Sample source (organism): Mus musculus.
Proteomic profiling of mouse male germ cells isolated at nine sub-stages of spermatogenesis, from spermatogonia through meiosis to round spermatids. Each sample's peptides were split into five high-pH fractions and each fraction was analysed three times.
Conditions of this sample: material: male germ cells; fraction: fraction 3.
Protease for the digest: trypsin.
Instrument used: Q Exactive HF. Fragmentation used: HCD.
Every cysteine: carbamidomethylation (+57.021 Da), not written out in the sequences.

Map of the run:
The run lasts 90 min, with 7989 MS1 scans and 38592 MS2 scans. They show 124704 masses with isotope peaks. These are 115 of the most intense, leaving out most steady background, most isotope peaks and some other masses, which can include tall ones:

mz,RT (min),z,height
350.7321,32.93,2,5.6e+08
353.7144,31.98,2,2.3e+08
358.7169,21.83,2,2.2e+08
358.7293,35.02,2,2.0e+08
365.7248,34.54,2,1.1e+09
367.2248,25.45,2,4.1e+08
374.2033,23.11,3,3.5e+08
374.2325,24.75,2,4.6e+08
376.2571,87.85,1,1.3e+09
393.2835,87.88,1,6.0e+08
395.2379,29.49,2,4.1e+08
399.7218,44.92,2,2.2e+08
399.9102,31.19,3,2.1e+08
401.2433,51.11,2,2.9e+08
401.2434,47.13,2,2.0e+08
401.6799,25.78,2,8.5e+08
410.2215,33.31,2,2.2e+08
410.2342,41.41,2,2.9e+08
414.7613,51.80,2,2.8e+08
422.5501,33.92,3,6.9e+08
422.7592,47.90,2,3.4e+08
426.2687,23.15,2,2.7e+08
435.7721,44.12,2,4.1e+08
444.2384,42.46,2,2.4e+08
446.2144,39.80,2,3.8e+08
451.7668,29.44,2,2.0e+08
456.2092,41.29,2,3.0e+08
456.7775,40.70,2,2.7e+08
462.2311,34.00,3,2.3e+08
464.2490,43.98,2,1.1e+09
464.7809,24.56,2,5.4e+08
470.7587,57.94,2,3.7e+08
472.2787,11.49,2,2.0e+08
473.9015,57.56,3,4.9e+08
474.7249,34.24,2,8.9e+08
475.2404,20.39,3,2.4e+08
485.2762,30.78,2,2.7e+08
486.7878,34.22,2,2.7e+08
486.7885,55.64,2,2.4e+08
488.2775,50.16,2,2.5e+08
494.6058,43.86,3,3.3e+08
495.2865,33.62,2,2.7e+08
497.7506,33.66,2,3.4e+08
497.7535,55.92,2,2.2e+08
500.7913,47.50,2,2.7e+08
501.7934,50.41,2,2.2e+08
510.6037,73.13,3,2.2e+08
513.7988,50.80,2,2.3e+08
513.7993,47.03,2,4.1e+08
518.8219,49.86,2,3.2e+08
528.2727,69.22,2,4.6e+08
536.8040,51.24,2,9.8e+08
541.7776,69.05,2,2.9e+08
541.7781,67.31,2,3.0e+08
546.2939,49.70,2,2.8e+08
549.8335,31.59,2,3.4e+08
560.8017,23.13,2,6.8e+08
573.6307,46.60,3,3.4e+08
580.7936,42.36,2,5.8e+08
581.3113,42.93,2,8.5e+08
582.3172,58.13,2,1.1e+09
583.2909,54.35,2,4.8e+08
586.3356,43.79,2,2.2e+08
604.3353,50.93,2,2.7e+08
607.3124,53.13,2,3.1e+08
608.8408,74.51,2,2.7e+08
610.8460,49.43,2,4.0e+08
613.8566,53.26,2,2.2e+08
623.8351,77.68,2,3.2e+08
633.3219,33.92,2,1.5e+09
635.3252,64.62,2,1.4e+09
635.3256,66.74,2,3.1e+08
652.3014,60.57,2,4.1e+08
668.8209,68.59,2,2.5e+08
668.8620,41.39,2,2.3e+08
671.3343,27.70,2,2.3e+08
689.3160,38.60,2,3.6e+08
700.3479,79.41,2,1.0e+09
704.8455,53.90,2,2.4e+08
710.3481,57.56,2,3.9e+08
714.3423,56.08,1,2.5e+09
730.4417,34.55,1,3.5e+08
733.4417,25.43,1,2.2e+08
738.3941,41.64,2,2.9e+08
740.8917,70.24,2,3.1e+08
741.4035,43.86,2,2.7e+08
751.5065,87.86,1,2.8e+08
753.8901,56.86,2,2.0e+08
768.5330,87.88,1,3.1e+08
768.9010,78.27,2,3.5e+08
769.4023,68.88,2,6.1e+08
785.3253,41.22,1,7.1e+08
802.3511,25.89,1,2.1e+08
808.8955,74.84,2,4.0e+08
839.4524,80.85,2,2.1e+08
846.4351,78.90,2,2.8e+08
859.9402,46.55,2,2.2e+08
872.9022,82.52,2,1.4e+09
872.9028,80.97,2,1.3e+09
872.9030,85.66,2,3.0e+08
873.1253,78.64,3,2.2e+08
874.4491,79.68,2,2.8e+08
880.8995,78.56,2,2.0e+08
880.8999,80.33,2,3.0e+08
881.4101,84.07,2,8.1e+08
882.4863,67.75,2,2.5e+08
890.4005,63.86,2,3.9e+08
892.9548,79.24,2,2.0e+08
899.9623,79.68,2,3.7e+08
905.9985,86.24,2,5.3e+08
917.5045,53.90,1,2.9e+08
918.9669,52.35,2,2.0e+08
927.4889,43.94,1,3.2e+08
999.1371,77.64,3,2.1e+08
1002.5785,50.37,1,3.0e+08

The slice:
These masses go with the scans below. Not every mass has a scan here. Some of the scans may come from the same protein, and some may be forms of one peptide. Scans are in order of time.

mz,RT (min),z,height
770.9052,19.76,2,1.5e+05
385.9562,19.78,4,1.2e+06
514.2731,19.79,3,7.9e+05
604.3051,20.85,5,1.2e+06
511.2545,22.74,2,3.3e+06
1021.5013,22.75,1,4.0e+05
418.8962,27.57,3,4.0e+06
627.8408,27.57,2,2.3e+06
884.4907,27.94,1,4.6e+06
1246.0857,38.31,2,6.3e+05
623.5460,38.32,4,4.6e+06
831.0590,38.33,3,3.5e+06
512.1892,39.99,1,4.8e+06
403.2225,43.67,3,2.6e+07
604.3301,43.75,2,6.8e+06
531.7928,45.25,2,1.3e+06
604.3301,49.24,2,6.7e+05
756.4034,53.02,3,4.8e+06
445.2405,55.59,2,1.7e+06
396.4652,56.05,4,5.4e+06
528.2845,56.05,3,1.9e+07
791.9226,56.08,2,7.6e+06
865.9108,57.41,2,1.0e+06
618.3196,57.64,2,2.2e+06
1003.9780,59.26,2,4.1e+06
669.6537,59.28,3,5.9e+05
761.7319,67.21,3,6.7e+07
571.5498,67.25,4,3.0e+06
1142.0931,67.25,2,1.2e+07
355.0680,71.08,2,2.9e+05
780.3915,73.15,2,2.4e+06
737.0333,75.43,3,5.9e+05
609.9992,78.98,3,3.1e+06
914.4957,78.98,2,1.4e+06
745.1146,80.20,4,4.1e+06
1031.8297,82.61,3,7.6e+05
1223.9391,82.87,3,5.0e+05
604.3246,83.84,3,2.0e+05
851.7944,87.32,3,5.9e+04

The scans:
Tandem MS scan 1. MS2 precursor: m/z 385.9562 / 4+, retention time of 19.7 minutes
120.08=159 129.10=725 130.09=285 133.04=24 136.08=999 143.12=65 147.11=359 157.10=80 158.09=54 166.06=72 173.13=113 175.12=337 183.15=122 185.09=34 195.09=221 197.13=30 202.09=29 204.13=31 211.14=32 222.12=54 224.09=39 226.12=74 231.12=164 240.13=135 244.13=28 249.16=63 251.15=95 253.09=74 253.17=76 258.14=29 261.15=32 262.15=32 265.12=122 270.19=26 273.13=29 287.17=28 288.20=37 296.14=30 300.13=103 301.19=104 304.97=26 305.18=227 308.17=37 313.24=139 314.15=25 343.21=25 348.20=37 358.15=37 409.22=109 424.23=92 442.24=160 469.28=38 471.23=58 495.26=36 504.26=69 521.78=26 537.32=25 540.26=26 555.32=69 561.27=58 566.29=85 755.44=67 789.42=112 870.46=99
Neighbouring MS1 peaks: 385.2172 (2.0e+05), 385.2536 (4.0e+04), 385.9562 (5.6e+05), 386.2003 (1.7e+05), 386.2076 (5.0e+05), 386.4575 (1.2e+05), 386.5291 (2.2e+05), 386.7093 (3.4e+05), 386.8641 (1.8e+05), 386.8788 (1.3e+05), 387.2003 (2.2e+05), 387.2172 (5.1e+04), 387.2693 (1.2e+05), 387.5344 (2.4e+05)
Match: IYEKHDSLLHGTK
Confidence: firm
Also possible: none close
Annotation: 136.08 is immonium Y; 129.10 is y1-H2O; 147.11 is y1; 130.09 is y1-NH3; 305.18 is y3; 442.24 is y4; 409.22 is int LHGT; 870.46 is y8; 424.23 is y4-H2O; 504.26 is y9++; 555.32 is y5; 755.44 is y7; 249.16 is a2; 308.17 is int LHG; 495.26 is y9-H2O++; 296.14 is int HGT; 287.17 is y3-H2O; 537.32 is y5-H2O

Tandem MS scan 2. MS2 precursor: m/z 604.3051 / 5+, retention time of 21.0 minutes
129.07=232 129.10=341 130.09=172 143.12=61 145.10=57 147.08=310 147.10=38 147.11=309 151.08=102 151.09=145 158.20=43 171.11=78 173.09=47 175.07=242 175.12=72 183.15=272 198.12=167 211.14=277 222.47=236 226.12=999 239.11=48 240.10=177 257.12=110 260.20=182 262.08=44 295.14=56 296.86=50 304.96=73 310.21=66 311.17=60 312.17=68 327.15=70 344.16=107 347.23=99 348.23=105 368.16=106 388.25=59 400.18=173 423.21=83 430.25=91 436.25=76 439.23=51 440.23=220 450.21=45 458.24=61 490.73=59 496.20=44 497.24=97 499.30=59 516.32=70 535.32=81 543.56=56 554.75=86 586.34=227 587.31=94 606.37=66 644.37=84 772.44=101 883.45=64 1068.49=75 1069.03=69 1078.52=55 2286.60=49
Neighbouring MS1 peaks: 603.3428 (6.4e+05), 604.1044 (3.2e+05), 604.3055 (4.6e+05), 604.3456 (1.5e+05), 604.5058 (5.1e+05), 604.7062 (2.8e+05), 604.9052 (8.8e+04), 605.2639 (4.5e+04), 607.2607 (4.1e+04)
Match: SSPQPLVATPSQHHHQQQQQQQQQIK picked at isotope +1
Confidence: fair
Also possible: none close
Annotation: 129.10 is y1-H2O; 147.08 is a2; 147.11 is y1; 175.07 is b2; 260.20 is y2; 400.18 is b4; 130.09 is y1-NH3; 772.44 is y6; 497.24 is b5; 644.37 is y5; 535.32 is int PQPLV; 436.25 is int PQPL; 516.32 is y4; 310.21 is int PLV; 883.45 is y7-NH3; 388.25 is y3; 499.30 is y4-NH3; 450.21 is int PSQH

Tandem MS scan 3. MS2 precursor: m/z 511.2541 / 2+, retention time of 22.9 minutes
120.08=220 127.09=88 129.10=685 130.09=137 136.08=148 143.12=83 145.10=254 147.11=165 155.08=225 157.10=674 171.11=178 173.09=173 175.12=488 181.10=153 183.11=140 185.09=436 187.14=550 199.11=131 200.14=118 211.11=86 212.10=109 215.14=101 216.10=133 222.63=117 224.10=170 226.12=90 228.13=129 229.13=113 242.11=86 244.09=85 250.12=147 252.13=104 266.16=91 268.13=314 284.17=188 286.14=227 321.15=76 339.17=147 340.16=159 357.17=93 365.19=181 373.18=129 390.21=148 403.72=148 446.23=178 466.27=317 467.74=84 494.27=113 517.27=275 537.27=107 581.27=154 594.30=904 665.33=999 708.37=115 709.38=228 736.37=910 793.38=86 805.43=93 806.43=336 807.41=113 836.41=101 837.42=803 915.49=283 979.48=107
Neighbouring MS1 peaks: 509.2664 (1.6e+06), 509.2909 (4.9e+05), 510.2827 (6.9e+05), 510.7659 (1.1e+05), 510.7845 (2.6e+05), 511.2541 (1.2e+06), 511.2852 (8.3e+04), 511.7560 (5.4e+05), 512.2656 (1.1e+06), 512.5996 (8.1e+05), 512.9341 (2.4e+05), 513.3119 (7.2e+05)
Match: SPTAAGFSQR
Confidence: firm
Also possible: none close
Annotation: 665.33 is y6; 736.37 is y7; 594.30 is y5; 837.42 is y8; 157.10 is a2; 175.12 is y1; 185.09 is b2; 268.13 is b3-H2O; 145.10 is int TA-CO; 286.14 is b3; 155.08 is int TA-H2O; 120.08 is immonium F; 171.11 is int PT-CO; 173.09 is int TA; 181.10 is int PT-H2O; 390.21 is y3; 339.17 is b4-H2O; 216.10 is int SQ; 199.11 is int PT; 373.18 is y3-NH3; 537.27 is y4; 357.17 is b4; 467.74 is y9++

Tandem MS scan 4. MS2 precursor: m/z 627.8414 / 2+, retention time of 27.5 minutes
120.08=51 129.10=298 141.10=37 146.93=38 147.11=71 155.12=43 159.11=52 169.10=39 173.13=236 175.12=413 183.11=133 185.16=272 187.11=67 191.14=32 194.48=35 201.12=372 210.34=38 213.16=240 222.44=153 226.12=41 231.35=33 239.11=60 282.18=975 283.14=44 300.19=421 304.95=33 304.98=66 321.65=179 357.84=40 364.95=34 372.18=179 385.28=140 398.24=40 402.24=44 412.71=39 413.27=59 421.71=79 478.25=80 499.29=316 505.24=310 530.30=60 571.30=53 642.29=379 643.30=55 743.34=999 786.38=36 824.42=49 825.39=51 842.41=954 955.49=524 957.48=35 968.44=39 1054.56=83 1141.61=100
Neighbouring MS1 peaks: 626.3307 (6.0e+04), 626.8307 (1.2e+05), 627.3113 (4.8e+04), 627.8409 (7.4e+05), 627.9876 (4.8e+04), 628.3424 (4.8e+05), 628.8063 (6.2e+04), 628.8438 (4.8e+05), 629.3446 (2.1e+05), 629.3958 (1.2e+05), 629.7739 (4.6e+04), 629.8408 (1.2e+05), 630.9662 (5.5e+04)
Match: LSVIVTHSNER
Confidence: firm
Also possible: none close
Annotation: 743.34 is y6; 282.18 is b3-H2O; 842.41 is y7; 955.49 is y8; 300.19 is b3; 175.12 is y1; 642.29 is y5; 201.12 is b2; 505.24 is y4; 185.16 is int VI-CO; 213.16 is int VI; 173.13 is a2; 372.18 is y6++; 321.65 is y5++; 385.28 is a4; 183.11 is b2-H2O; 1054.56 is y9; 478.25 is y8++; 421.71 is y7++; 187.11 is int SV; 239.11 is int TH; 413.27 is b4; 571.30 is y10++; 159.11 is int SV-CO; 825.39 is y7-NH3; 169.10 is int SV-H2O; 412.71 is y7-H2O++

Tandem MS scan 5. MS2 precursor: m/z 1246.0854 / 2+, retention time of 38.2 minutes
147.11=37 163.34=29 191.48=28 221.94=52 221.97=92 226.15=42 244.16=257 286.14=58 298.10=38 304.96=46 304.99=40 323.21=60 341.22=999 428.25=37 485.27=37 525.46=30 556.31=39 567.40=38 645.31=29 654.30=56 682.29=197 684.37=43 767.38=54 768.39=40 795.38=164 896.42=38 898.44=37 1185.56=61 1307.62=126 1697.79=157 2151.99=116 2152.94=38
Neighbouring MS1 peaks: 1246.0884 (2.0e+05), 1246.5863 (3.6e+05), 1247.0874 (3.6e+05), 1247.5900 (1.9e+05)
Match: VGEVCHITCKPEYAYGAAGSPPK
Confidence: firm
Also possible: none close
Annotation: 341.22 is y3; 244.16 is y2; 682.29 is b6; 795.38 is b7; 1307.62 is y13; 323.21 is y3-H2O; 286.14 is b3; 654.30 is a6; 684.37 is y8; 226.15 is y2-H2O; 556.31 is y6; 896.42 is b8; 298.10 is int CH; 428.25 is y4; 485.27 is y5; 147.11 is y1; 645.31 is y13-H2O++

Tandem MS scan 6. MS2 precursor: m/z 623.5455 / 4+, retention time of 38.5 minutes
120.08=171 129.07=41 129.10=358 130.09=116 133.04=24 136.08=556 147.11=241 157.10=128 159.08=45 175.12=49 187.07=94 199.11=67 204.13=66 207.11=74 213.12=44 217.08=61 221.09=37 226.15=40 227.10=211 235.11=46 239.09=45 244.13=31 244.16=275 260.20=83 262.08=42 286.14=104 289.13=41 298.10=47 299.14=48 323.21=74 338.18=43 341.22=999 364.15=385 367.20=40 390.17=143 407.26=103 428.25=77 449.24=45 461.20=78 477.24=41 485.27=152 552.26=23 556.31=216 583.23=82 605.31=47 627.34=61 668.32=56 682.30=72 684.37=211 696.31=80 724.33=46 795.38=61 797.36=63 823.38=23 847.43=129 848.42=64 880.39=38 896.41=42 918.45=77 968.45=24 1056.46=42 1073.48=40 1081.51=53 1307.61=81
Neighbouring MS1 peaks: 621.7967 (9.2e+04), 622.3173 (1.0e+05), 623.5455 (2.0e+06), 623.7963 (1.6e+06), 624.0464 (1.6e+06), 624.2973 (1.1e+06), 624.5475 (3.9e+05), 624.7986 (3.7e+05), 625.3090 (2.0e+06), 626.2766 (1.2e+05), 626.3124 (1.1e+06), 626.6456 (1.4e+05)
Same neutral mass as scan 5, at another charge and at about the same time. The peaks in common include that scan's y1, y2, y3, y4, y5, y6, y8 and y13.
Match: VGEVCHITCKPEYAYGAAGSPPK
Confidence: firm
Also possible: none close
Annotation: 341.22 is y3; 136.08 is immonium Y; 364.15 is int EYA; 129.10 is a2; 244.16 is y2; 147.11 is y1; 556.31 is y6; 684.37 is y8; 227.10 is int PE; 485.27 is y5; 390.17 is int PEY; 847.43 is y9; 157.10 is b2; 130.09 is y1-NH3; 286.14 is b3; 187.07 is int GE; 1307.61 is y13; 461.20 is int PEYA; 428.25 is y4; 323.21 is y3-H2O; 207.11 is int YA-CO; 682.30 is b6; 199.11 is int PE-CO; 795.38 is b7; 627.34 is y7; 298.10 is int CH; 235.11 is int YA; 159.08 is int GE-CO; 262.08 is int TC; 1056.46 is b9; 289.13 is int CK; 129.07 is int GA; 367.20 is b4-H2O; 226.15 is y2-H2O; 221.09 is int YG; 133.04 is immonium C(cam); 552.26 is y20++++

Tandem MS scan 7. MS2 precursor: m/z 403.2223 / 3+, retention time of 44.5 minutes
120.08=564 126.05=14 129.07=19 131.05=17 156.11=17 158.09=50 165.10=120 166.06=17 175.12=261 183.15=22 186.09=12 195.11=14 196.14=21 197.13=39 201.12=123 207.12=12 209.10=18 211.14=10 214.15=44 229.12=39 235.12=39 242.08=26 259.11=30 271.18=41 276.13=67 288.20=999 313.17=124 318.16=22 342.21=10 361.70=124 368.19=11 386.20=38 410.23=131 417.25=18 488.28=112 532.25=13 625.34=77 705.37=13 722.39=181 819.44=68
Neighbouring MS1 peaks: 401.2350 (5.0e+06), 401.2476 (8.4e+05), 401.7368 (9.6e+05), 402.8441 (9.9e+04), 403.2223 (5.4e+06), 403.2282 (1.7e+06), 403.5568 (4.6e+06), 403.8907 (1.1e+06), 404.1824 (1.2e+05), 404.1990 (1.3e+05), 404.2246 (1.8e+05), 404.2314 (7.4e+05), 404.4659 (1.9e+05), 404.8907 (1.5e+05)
Match: FQIPPHAELR
Confidence: firm
Also possible: none close
Annotation: 288.20 is y2; 120.08 is immonium F; 175.12 is y1; 722.39 is y6; 410.23 is y7++; 313.17 is y5++; 361.70 is y6++; 488.28 is y4; 625.34 is y5; 819.44 is y7; 276.13 is b2; 158.09 is y1-NH3; 271.18 is y2-NH3; 235.12 is int PH; 259.11 is b2-NH3; 183.15 is int IP-CO; 417.25 is y3; 209.10 is int HA; 195.11 is int PP; 532.25 is int PPHAE; 705.37 is y6-NH3; 207.12 is int PH-CO; 211.14 is int IP

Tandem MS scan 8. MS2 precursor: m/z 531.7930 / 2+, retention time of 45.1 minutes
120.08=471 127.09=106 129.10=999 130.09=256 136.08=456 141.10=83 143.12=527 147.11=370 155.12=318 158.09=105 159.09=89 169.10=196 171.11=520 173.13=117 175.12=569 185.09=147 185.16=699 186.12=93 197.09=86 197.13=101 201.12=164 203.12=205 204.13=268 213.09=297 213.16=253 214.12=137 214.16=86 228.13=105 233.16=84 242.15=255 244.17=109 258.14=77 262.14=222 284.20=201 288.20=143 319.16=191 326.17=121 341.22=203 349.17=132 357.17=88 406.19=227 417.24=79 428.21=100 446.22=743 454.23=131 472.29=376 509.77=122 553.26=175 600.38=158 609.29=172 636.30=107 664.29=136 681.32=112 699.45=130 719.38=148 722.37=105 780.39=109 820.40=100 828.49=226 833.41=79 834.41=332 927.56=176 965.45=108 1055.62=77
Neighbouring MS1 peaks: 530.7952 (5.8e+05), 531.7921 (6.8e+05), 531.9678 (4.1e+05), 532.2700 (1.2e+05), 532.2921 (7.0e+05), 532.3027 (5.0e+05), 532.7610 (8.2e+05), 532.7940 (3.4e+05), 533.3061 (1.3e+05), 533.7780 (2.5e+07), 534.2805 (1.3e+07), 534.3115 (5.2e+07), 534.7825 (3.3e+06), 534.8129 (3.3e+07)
Match: VLQLYPSN[+0.9840]K
Confidence: firm
Also possible: none close
Annotation: 129.10 is y1-H2O; 446.22 is y4; 185.16 is a2; 136.08 is immonium Y; 147.11 is y1; 130.09 is y1-NH3; 213.16 is b2; 262.14 is y2; 341.22 is b3; 609.29 is y5; 349.17 is y3; 722.37 is y6; 428.21 is y4-H2O; 833.41 is y7-NH3

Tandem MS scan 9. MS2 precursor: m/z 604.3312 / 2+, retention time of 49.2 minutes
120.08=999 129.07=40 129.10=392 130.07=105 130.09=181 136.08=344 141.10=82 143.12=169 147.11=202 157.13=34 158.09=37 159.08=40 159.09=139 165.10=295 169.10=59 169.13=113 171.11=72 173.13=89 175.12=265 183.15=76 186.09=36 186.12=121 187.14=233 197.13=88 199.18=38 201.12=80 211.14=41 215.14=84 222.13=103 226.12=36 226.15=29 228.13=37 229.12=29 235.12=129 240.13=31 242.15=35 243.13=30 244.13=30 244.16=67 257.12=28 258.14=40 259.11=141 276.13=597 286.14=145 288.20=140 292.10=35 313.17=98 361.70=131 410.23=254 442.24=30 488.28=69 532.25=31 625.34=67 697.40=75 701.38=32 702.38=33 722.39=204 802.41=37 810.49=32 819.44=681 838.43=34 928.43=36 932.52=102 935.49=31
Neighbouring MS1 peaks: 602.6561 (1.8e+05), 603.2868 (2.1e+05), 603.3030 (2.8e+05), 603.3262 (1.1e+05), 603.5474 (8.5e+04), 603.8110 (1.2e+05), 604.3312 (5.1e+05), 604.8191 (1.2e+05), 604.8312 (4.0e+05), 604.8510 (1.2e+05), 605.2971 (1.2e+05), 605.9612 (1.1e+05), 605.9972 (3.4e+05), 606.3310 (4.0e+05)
The same neutral mass as scan 7, at another charge, but 5 min later. The peaks in common include scan 7's y2, y4, y5, y5++, y6, y6++, y7 and y7++.
Match: FQIPPHAELR
Confidence: firm
Also possible: none close
Annotation: 120.08 is immonium F; 819.44 is y7; 276.13 is b2; 175.12 is y1; 410.23 is y7++; 722.39 is y6; 259.11 is b2-NH3; 288.20 is y2; 361.70 is y6++; 235.12 is int PH; 932.52 is y8; 313.17 is y5++; 215.14 is int EL-CO; 183.15 is int IP-CO; 488.28 is y4; 625.34 is y5; 211.14 is int IP; 158.09 is y1-NH3; 802.41 is y7-NH3; 242.15 is int QI; 532.25 is int PPHAE; 243.13 is int EL

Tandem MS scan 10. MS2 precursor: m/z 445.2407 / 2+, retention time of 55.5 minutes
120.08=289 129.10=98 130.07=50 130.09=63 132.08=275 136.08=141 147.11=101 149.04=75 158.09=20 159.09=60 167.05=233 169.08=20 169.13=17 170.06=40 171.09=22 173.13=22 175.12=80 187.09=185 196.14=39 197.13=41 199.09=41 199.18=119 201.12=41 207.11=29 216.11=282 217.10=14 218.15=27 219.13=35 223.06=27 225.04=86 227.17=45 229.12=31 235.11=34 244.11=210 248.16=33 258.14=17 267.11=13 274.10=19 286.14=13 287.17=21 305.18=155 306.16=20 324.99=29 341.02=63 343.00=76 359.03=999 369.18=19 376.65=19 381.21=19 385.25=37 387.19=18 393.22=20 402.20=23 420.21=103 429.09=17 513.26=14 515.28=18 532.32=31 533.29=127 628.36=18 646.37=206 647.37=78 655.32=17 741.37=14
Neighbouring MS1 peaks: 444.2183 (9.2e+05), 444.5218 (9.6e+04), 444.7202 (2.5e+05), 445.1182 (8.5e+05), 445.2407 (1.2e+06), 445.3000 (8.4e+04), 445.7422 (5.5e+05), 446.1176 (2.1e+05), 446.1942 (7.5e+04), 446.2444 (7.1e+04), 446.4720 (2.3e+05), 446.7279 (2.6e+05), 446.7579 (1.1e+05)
Match: GWLLDGTK
Confidence: firm
Also possible: none close
Annotation: 216.11 is a2; 244.11 is b2; 646.37 is y6; 305.18 is y3; 533.29 is y5; 420.21 is y4; 147.11 is y1; 129.10 is y1-H2O; 130.09 is y1-NH3; 159.09 is immonium W; 248.16 is y2; 402.20 is y4-H2O; 287.17 is y3-H2O; 274.10 is int DGT; 628.36 is y6-H2O; 387.19 is int LDGT; 515.28 is y5-H2O; 258.14 is y5-H2O++; 286.14 is int LDG

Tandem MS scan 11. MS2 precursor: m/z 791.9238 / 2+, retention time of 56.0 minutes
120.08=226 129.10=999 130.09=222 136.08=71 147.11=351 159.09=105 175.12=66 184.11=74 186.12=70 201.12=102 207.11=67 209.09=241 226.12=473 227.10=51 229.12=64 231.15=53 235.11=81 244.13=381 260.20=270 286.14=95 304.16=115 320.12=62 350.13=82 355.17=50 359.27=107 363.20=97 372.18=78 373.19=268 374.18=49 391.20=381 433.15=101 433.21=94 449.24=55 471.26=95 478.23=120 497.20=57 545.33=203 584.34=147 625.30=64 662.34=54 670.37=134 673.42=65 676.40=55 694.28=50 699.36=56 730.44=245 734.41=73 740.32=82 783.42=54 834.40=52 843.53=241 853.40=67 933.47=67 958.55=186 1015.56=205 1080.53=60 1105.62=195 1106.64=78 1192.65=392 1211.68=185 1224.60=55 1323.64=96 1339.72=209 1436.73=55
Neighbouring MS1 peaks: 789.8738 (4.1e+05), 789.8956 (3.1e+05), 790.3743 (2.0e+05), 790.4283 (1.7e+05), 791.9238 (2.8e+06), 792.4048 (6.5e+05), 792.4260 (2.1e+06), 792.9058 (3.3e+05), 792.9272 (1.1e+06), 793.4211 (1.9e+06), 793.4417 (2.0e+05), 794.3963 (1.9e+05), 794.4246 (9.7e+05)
Match: DKFSFDLGKGEVIK
Confidence: firm
Also possible: none close
Annotation: 129.10 is y1-H2O; 226.12 is b2-H2O; 1192.65 is y11; 244.13 is b2; 391.20 is b3; 147.11 is y1; 260.20 is y2; 373.19 is b3-H2O; 730.44 is y7; 843.53 is y8; 120.08 is immonium F; 130.09 is y1-NH3; 1339.72 is y12; 545.33 is y5; 1105.62 is y10; 958.55 is y9; 670.37 is y12++; 478.23 is b4; 359.27 is y3; 201.12 is int DL-CO; 363.20 is a3; 1323.64 is b12; 433.21 is int FDLG; 740.32 is b6; 350.13 is int SFD; 235.11 is int FS; 372.18 is int GKGE; 734.41 is y13++; 186.12 is int GK; 853.40 is b7; 207.11 is int FS-CO; 673.42 is y6; 229.12 is int DL; 625.30 is b5; 497.20 is int FSFD; 1436.73 is b13; 1224.60 is b11; 783.42 is prec-NH3++; 662.34 is b12++; 227.10 is b2-NH3

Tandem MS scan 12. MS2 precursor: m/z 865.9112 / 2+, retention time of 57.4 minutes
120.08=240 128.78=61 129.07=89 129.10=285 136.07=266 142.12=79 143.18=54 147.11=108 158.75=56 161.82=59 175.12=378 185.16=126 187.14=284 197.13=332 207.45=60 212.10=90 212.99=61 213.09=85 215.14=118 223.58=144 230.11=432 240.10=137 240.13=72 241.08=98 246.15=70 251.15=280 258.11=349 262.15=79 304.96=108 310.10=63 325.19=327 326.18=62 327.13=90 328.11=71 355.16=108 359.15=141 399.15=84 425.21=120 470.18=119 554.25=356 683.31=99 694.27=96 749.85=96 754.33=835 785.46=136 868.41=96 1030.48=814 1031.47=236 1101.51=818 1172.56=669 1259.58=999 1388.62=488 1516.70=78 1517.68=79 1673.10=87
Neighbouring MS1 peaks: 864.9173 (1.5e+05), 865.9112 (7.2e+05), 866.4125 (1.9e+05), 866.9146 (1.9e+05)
Match: LTQESAAYIAEEYSR
Confidence: firm
Also possible: none close
Annotation: 1259.58 is y11; 754.33 is y6; 1101.51 is y9; 1030.48 is y8; 1172.56 is y10; 1388.62 is y12; 230.11 is int TQ; 175.12 is y1; 554.25 is y4; 258.11 is int QE; 197.13 is b2-H2O; 325.19 is b3-H2O; 187.14 is a2; 136.07 is immonium Y; 359.15 is int TQE; 240.10 is int QE-H2O; 425.21 is y3; 215.14 is b2; 749.85 is y13-H2O++; 212.10 is int TQ-H2O; 262.15 is y2; 1516.70 is y13

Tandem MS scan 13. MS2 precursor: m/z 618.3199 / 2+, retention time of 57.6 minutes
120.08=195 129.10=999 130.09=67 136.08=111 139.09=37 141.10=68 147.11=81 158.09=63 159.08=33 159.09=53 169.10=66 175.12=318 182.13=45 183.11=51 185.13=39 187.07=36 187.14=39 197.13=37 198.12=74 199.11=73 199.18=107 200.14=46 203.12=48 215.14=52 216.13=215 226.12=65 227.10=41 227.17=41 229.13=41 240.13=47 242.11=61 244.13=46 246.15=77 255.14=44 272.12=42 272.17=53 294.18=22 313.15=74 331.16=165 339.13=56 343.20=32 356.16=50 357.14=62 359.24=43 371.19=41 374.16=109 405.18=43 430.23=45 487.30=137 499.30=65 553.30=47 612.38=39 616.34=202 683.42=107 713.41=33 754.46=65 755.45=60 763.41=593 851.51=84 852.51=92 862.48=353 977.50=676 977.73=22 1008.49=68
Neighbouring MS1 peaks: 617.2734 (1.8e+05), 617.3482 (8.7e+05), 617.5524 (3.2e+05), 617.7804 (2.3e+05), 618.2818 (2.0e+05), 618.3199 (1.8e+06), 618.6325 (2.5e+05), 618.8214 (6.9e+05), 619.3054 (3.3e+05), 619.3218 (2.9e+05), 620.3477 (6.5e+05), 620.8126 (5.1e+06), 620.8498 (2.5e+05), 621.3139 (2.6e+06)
Match: [+43.0058]-SKDVFEQLAR
Confidence: good
Also possible: none close
Annotation: 977.50 is y8; 763.41 is y6; 862.48 is y7; 175.12 is y1; 216.13 is int KD-CO; 616.34 is y5; 120.08 is immonium F; 487.30 is y4; 374.16 is b3; 246.15 is y2; 158.09 is y1-NH3; 357.14 is b3-NH3; 242.11 is b2-NH3; 356.16 is b3-H2O; 553.30 is y9++; 244.13 is int KD; 359.24 is y3; 405.18 is int FEQ; 229.13 is y2-NH3; 371.19 is int EQL; 185.13 is int LA; 343.20 is int KDV

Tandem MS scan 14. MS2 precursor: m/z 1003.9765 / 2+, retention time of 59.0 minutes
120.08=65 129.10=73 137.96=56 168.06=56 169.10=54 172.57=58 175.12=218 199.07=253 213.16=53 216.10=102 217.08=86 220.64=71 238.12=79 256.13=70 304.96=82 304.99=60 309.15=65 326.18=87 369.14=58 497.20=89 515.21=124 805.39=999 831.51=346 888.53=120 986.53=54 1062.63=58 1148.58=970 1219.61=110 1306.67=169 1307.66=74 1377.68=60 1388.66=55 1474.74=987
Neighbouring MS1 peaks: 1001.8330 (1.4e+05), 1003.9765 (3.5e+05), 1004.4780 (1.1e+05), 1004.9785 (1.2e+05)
Match: QSTSEPASAPFVPFSGGGQR
Confidence: good
Also possible: none close
Annotation: 805.39 is y8; 1474.74 is y15; 1148.58 is y11; 199.07 is b2-NH3; 175.12 is y1; 1306.67 is y13; 515.21 is b5-H2O; 1219.61 is y12; 216.10 is b2; 217.08 is int SE; 238.12 is int PAS-H2O; 256.13 is int PAS; 120.08 is immonium F; 1377.68 is y14; 169.10 is int PA

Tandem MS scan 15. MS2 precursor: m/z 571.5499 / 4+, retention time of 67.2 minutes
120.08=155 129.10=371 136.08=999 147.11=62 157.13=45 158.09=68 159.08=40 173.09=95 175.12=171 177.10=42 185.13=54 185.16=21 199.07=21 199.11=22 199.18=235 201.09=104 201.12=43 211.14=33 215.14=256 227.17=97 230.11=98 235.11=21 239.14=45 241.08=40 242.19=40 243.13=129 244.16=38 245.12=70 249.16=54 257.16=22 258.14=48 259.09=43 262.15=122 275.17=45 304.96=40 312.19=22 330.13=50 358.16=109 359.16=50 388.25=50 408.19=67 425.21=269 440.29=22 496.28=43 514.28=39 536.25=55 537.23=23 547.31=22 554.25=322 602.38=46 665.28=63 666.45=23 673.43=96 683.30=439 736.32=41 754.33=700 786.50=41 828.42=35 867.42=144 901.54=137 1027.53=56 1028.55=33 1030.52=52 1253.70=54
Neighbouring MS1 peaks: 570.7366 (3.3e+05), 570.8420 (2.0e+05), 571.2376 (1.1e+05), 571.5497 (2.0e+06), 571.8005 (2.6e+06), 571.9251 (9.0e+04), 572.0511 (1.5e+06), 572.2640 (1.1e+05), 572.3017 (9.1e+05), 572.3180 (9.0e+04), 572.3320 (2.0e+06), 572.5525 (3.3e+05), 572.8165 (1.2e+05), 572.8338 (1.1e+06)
Compared with scan 12, the neutral mass is about 552.36 Da heavier. Shared peaks include that scan's y1, y2, y3, y4 and y6.
Match: IIKPTLTQESAAYIAEEYSR
Confidence: firm
Also possible: none close
Annotation: 136.08 is immonium Y; 754.33 is y6; 683.30 is y5; 554.25 is y4; 425.21 is y3; 215.14 is int TL; 199.18 is a2; 175.12 is y1; 867.42 is y7; 262.15 is y2; 201.09 is int AE; 230.11 is int TQ; 227.17 is b2; 173.09 is int AE-CO; 245.12 is y2-NH3; 158.09 is y1-NH3; 408.19 is y3-NH3; 665.28 is y5-H2O; 536.25 is y4-H2O; 1253.70 is b12; 185.13 is int IA; 359.16 is int TQE; 330.13 is int AEE; 157.13 is int IA-CO; 259.09 is int EE; 736.32 is y6-H2O; 241.08 is int EE-H2O; 159.08 is int SA; 242.19 is int IK; 537.23 is y4-NH3; 666.45 is b6; 547.31 is b10-H2O++; 440.29 is int IKPT; 199.11 is int PT; 312.19 is int PTL; 235.11 is int AY

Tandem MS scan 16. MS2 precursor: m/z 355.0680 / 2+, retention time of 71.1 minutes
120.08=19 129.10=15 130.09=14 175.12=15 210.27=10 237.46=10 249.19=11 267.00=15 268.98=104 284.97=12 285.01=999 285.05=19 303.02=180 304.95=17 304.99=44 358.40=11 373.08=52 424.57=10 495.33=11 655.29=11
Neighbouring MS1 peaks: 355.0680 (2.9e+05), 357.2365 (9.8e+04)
Match: none found

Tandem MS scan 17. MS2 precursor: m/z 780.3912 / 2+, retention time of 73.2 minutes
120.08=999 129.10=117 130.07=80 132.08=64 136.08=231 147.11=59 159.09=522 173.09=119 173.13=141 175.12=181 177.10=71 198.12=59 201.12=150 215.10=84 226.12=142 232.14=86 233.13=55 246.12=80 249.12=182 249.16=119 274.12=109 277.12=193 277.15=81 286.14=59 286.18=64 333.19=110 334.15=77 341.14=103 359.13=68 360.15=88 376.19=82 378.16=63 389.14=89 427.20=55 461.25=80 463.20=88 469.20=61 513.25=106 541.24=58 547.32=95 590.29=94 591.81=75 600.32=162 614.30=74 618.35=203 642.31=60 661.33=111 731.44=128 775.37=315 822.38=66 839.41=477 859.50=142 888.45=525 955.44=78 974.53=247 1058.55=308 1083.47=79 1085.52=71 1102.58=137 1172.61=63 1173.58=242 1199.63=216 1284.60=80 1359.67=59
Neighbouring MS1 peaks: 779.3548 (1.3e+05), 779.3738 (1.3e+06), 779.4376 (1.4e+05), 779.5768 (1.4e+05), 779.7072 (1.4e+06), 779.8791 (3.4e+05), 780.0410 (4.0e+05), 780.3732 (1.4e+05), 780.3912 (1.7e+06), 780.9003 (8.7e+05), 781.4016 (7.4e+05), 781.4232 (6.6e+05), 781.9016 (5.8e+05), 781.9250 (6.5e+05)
Match: ISWDGILNAEQTGR
Confidence: firm
Also possible: none close
Annotation: 888.45 is y8; 159.09 is immonium W; 775.37 is y7; 1058.55 is y10; 1173.58 is y11; 175.12 is y1; 201.12 is b2; 173.13 is a2; 661.33 is y6; 333.19 is y3; 590.29 is y5; 389.14 is int SWD; 232.14 is y2; 461.25 is y4; 359.13 is int WDG; 1359.67 is y12; 286.14 is int DGI; 541.24 is b5-H2O
Likely also present: VDFPQDQLATLTGR (2+, m/z 780.90): 215.10 is b2; 547.32 is y5; 618.35 is y6; 731.44 is y7; 859.50 is y8; 974.53 is y9; 1102.58 is y10; 1199.63 is y11

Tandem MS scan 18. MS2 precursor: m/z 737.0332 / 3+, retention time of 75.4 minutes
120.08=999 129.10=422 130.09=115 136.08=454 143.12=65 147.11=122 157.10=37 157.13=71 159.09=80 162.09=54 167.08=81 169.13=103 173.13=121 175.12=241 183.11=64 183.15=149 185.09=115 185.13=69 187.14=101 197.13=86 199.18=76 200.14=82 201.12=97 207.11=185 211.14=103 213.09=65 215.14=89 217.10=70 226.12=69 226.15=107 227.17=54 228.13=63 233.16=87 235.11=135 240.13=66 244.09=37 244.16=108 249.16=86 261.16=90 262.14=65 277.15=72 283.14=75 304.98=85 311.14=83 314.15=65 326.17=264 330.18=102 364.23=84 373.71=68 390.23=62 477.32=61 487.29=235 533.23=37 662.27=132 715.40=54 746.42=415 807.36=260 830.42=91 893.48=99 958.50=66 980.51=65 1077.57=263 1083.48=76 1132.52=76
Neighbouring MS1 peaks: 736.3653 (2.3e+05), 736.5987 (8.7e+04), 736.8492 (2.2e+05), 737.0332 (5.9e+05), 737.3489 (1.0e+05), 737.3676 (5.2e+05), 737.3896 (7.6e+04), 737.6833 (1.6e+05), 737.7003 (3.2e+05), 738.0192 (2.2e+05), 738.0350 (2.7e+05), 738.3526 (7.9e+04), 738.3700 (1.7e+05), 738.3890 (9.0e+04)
Match: KYNANTDPLDPSFPVEFVR
Confidence: good
Also possible: none close
Annotation: 120.08 is immonium F; 136.08 is immonium Y; 746.42 is y6; 326.17 is int DPL; 1077.57 is y9; 807.36 is b7; 175.12 is y1; 893.48 is y7; 1132.52 is b10; 373.71 is y6++; 980.51 is y8

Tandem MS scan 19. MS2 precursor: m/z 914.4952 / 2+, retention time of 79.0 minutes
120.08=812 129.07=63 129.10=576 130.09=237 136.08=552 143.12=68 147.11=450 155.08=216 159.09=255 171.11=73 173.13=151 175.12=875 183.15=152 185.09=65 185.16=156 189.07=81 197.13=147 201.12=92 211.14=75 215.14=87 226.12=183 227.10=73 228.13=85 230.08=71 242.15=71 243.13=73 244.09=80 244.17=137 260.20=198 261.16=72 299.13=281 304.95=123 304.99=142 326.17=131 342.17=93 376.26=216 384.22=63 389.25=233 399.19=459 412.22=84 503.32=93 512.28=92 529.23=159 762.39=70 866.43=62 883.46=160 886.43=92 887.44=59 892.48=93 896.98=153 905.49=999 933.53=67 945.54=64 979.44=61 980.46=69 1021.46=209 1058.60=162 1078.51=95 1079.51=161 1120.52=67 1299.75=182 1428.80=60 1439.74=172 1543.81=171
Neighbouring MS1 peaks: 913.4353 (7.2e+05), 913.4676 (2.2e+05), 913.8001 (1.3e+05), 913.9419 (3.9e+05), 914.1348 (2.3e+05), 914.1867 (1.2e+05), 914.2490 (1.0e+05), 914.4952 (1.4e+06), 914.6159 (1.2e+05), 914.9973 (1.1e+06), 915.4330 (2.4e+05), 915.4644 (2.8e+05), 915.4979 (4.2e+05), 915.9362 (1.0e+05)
Match: QRDEQLLTNVLETLR
Confidence: good
Also possible: none close
Annotation: 905.49 is prec-H2O++; 175.12 is y1; 389.25 is y3; 1299.75 is y11; 1439.74 is b12; 1543.81 is y13; 883.46 is b7; 529.23 is b4; 945.54 is y8; 866.43 is b7-NH3; 1428.80 is y12

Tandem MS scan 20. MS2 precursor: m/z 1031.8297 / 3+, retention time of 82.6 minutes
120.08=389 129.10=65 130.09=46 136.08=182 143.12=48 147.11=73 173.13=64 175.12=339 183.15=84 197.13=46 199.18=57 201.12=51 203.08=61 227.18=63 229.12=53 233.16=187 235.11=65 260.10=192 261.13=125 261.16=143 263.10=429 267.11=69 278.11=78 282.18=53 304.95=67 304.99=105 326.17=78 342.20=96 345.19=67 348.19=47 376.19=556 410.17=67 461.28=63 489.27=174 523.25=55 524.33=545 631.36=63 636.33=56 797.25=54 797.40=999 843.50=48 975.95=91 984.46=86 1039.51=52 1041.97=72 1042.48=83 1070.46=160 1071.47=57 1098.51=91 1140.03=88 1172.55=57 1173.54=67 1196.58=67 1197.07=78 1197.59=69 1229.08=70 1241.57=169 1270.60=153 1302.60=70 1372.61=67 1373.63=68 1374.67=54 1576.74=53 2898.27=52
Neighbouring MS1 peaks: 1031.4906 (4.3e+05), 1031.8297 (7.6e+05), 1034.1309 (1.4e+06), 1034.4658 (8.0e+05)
Match: FDLLFIM[+15.9949]LDQMDPEQDREISDHVLR picked at isotope +2
Confidence: good
Also possible: none close
Annotation: 797.40 is y13++; 376.19 is b3; 524.33 is y4; 263.10 is b2; 120.08 is immonium F; 175.12 is y1; 260.10 is int QM; 233.16 is int LF-CO; 489.27 is b4; 261.16 is int LF; 261.13 is int IM[+15.9949]; 342.20 is int DLL; 975.95 is y16-NH3++; 1098.51 is y18++; 984.46 is y16++; 1041.97 is y17++; 235.11 is a2; 173.13 is int IS-CO; 227.18 is int LL; 199.18 is int LL-CO; 636.33 is b5; 229.12 is int DL; 1576.74 is y13-NH3; 201.12 is int IS; 348.19 is a3

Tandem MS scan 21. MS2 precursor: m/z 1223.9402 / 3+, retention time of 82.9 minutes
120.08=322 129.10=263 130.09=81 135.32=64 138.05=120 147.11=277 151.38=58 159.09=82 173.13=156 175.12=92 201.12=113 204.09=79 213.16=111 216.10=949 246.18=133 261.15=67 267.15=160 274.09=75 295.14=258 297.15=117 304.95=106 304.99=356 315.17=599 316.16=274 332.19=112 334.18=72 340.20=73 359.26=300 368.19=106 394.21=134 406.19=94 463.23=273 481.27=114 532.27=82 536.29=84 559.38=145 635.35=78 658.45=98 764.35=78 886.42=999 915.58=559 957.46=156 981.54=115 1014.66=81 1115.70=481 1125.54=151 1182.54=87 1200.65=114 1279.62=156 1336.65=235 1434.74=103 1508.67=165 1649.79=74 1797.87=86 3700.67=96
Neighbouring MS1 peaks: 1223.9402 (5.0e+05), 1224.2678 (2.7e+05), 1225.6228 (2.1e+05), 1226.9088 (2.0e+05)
Match: FFVSVPGNVLATLN[+0.9840]GSVLDSPSEGPGPAAPAADAEGQK picked at isotope +2
Confidence: fair
Also possible: FFVSVPGN[+0.9840]VLATLNGSVLDSPSEGPGPAAPAADAEGQK picked at isotope +2 [speculative]
Annotation, assuming the first: 886.42 is y9; 315.17 is y3-NH3; 120.08 is immonium F; 147.11 is y1; 316.16 is int FVS-H2O; 463.23 is b4-H2O; 129.10 is y1-H2O; 295.14 is b2; 1336.65 is y15; 267.15 is a2; 957.46 is y10; 1279.62 is y14; 1125.54 is y12; 394.21 is b3; 297.15 is int GPAA; 332.19 is y3; 368.19 is int VPGN; 532.27 is y5; 130.09 is y1-NH3; 1649.79 is y18; 334.18 is int FVS

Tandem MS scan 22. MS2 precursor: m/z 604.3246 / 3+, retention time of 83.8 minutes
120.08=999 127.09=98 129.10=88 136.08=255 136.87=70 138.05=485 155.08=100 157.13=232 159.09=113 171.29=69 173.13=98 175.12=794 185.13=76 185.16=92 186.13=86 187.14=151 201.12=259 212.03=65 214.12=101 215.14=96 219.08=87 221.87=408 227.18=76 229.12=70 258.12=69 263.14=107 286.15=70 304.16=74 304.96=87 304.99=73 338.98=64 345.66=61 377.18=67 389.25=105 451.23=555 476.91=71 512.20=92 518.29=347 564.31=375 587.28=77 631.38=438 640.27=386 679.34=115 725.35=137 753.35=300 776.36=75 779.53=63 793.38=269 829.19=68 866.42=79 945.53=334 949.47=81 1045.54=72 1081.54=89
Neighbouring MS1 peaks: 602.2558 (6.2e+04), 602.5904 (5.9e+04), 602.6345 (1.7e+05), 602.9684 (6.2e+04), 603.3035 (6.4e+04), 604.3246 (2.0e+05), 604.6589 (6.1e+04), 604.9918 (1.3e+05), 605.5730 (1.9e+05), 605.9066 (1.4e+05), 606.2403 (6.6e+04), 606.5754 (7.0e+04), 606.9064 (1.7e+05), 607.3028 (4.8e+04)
Relative to scan 19, this peptide measures about 17.02 Da lighter. Recurring here: that scan's y1, y3 and y8. Moved by the same mass: scan 19's b4 to 512.20, b7 to 866.42.
Match: [-17.0265]-QRDEQLLTNVLETLR
Confidence: firm
Also possible: none close
Annotation: 175.12 is y1; 631.38 is y5; 640.27 is b5; 518.29 is y4; 945.53 is y8; 753.35 is b6; 725.35 is a6; 389.25 is y3; 512.20 is b4; 1081.54 is b9; 186.13 is y3-H2O++; 949.47 is b8-H2O; 866.42 is b7; 377.18 is b6++

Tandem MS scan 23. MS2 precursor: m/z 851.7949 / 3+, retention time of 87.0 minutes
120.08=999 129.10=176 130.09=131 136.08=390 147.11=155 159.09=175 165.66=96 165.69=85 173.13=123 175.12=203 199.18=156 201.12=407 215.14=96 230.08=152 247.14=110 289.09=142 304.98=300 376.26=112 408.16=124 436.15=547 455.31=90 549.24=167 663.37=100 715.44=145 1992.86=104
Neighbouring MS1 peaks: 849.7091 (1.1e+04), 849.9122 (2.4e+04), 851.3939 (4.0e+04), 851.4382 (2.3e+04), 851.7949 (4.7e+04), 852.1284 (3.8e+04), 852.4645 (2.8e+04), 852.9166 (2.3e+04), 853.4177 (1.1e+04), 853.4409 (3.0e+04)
Match: unidentified

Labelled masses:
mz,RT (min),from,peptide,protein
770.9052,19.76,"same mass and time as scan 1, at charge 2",IYEKHDSLLHGTK,Mcm3
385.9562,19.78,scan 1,IYEKHDSLLHGTK,Mcm3
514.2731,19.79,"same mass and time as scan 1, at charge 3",IYEKHDSLLHGTK,Mcm3
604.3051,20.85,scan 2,SSPQPLVATPSQHHHQQQQQQQQQIK picked at isotope +1 (uncertain),"Cxxc1, if the peptide is right"
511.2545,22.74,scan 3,SPTAAGFSQR,Mapk8ip3
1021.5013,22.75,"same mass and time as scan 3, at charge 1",SPTAAGFSQR,Mapk8ip3
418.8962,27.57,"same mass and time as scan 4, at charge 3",LSVIVTHSNER,Bag1
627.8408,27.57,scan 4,LSVIVTHSNER,Bag1
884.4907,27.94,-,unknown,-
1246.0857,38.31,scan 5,VGEVCHITCKPEYAYGAAGSPPK,Fkbp4
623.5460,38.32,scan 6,VGEVCHITCKPEYAYGAAGSPPK,Fkbp4
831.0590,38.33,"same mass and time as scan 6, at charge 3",VGEVCHITCKPEYAYGAAGSPPK,Fkbp4
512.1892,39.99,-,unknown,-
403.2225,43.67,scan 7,FQIPPHAELR,Fkbp4
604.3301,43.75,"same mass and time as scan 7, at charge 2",FQIPPHAELR,Fkbp4
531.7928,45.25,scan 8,VLQLYPSN[+0.9840]K,Fkbp4
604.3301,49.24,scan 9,FQIPPHAELR,Fkbp4
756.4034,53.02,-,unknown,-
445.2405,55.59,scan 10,GWLLDGTK,Fkbp4
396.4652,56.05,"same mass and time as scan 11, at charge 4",DKFSFDLGKGEVIK,Fkbp4
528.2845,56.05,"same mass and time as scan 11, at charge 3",DKFSFDLGKGEVIK,Fkbp4
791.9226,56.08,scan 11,DKFSFDLGKGEVIK,Fkbp4
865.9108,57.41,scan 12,LTQESAAYIAEEYSR,Mcm3
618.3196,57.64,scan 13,[+43.0058]-SKDVFEQLAR,Mcm3
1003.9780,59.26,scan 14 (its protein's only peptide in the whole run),QSTSEPASAPFVPFSGGGQR,Aspscr1 (rests on one peptide)
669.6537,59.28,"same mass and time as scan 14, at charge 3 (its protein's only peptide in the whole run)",QSTSEPASAPFVPFSGGGQR,Aspscr1 (rests on one peptide)
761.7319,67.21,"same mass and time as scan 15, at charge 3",IIKPTLTQESAAYIAEEYSR,Mcm3
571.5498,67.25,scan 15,IIKPTLTQESAAYIAEEYSR,Mcm3
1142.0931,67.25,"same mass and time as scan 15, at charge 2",IIKPTLTQESAAYIAEEYSR,Mcm3
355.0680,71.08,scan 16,unknown,-
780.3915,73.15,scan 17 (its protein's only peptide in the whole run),ISWDGILNAEQTGR,Nom1 (rests on one peptide)
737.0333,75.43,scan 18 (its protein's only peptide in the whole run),KYNANTDPLDPSFPVEFVR,Pomt2 (rests on one peptide)
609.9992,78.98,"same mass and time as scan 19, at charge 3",QRDEQLLTNVLETLR,Cpsf2
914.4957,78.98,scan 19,QRDEQLLTNVLETLR,Cpsf2
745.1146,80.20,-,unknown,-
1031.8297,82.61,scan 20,FDLLFIM[+15.9949]LDQMDPEQDREISDHVLR picked at isotope +2,Mcm3
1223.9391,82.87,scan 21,FFVSVPGNVLATLN[+0.9840]GSVLDSPSEGPGPAAPAADAEGQK picked at isotope +2 (uncertain),Mapk8ip3
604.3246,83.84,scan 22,[-17.0265]-QRDEQLLTNVLETLR,Cpsf2
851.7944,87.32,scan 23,unknown,-

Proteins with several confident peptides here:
- Scans 1, 12, 13, 15 and 20: 5 peptides of DNA replication licensing factor MCM3 (Mcm3, P25206). These scans cover residues 292-301, 479-503, 544-556 and 577-596 of its 812 residues.
- Scans 3 and 21: 2 peptides of C-Jun-amino-terminal kinase-interacting protein 3 (Mapk8ip3, Q9ESN9). These scans cover residues 603-612 and 1242-1279 of its 1337 residues.
- Scans 5, 6, 7, 8, 9, 10 and 11: 5 peptides of Peptidyl-prolyl cis-trans isomerase FKBP4 (Fkbp4, P30416). These scans cover residues 59-66, 75-88, 99-121, 235-244 and 379-387 of its 458 residues.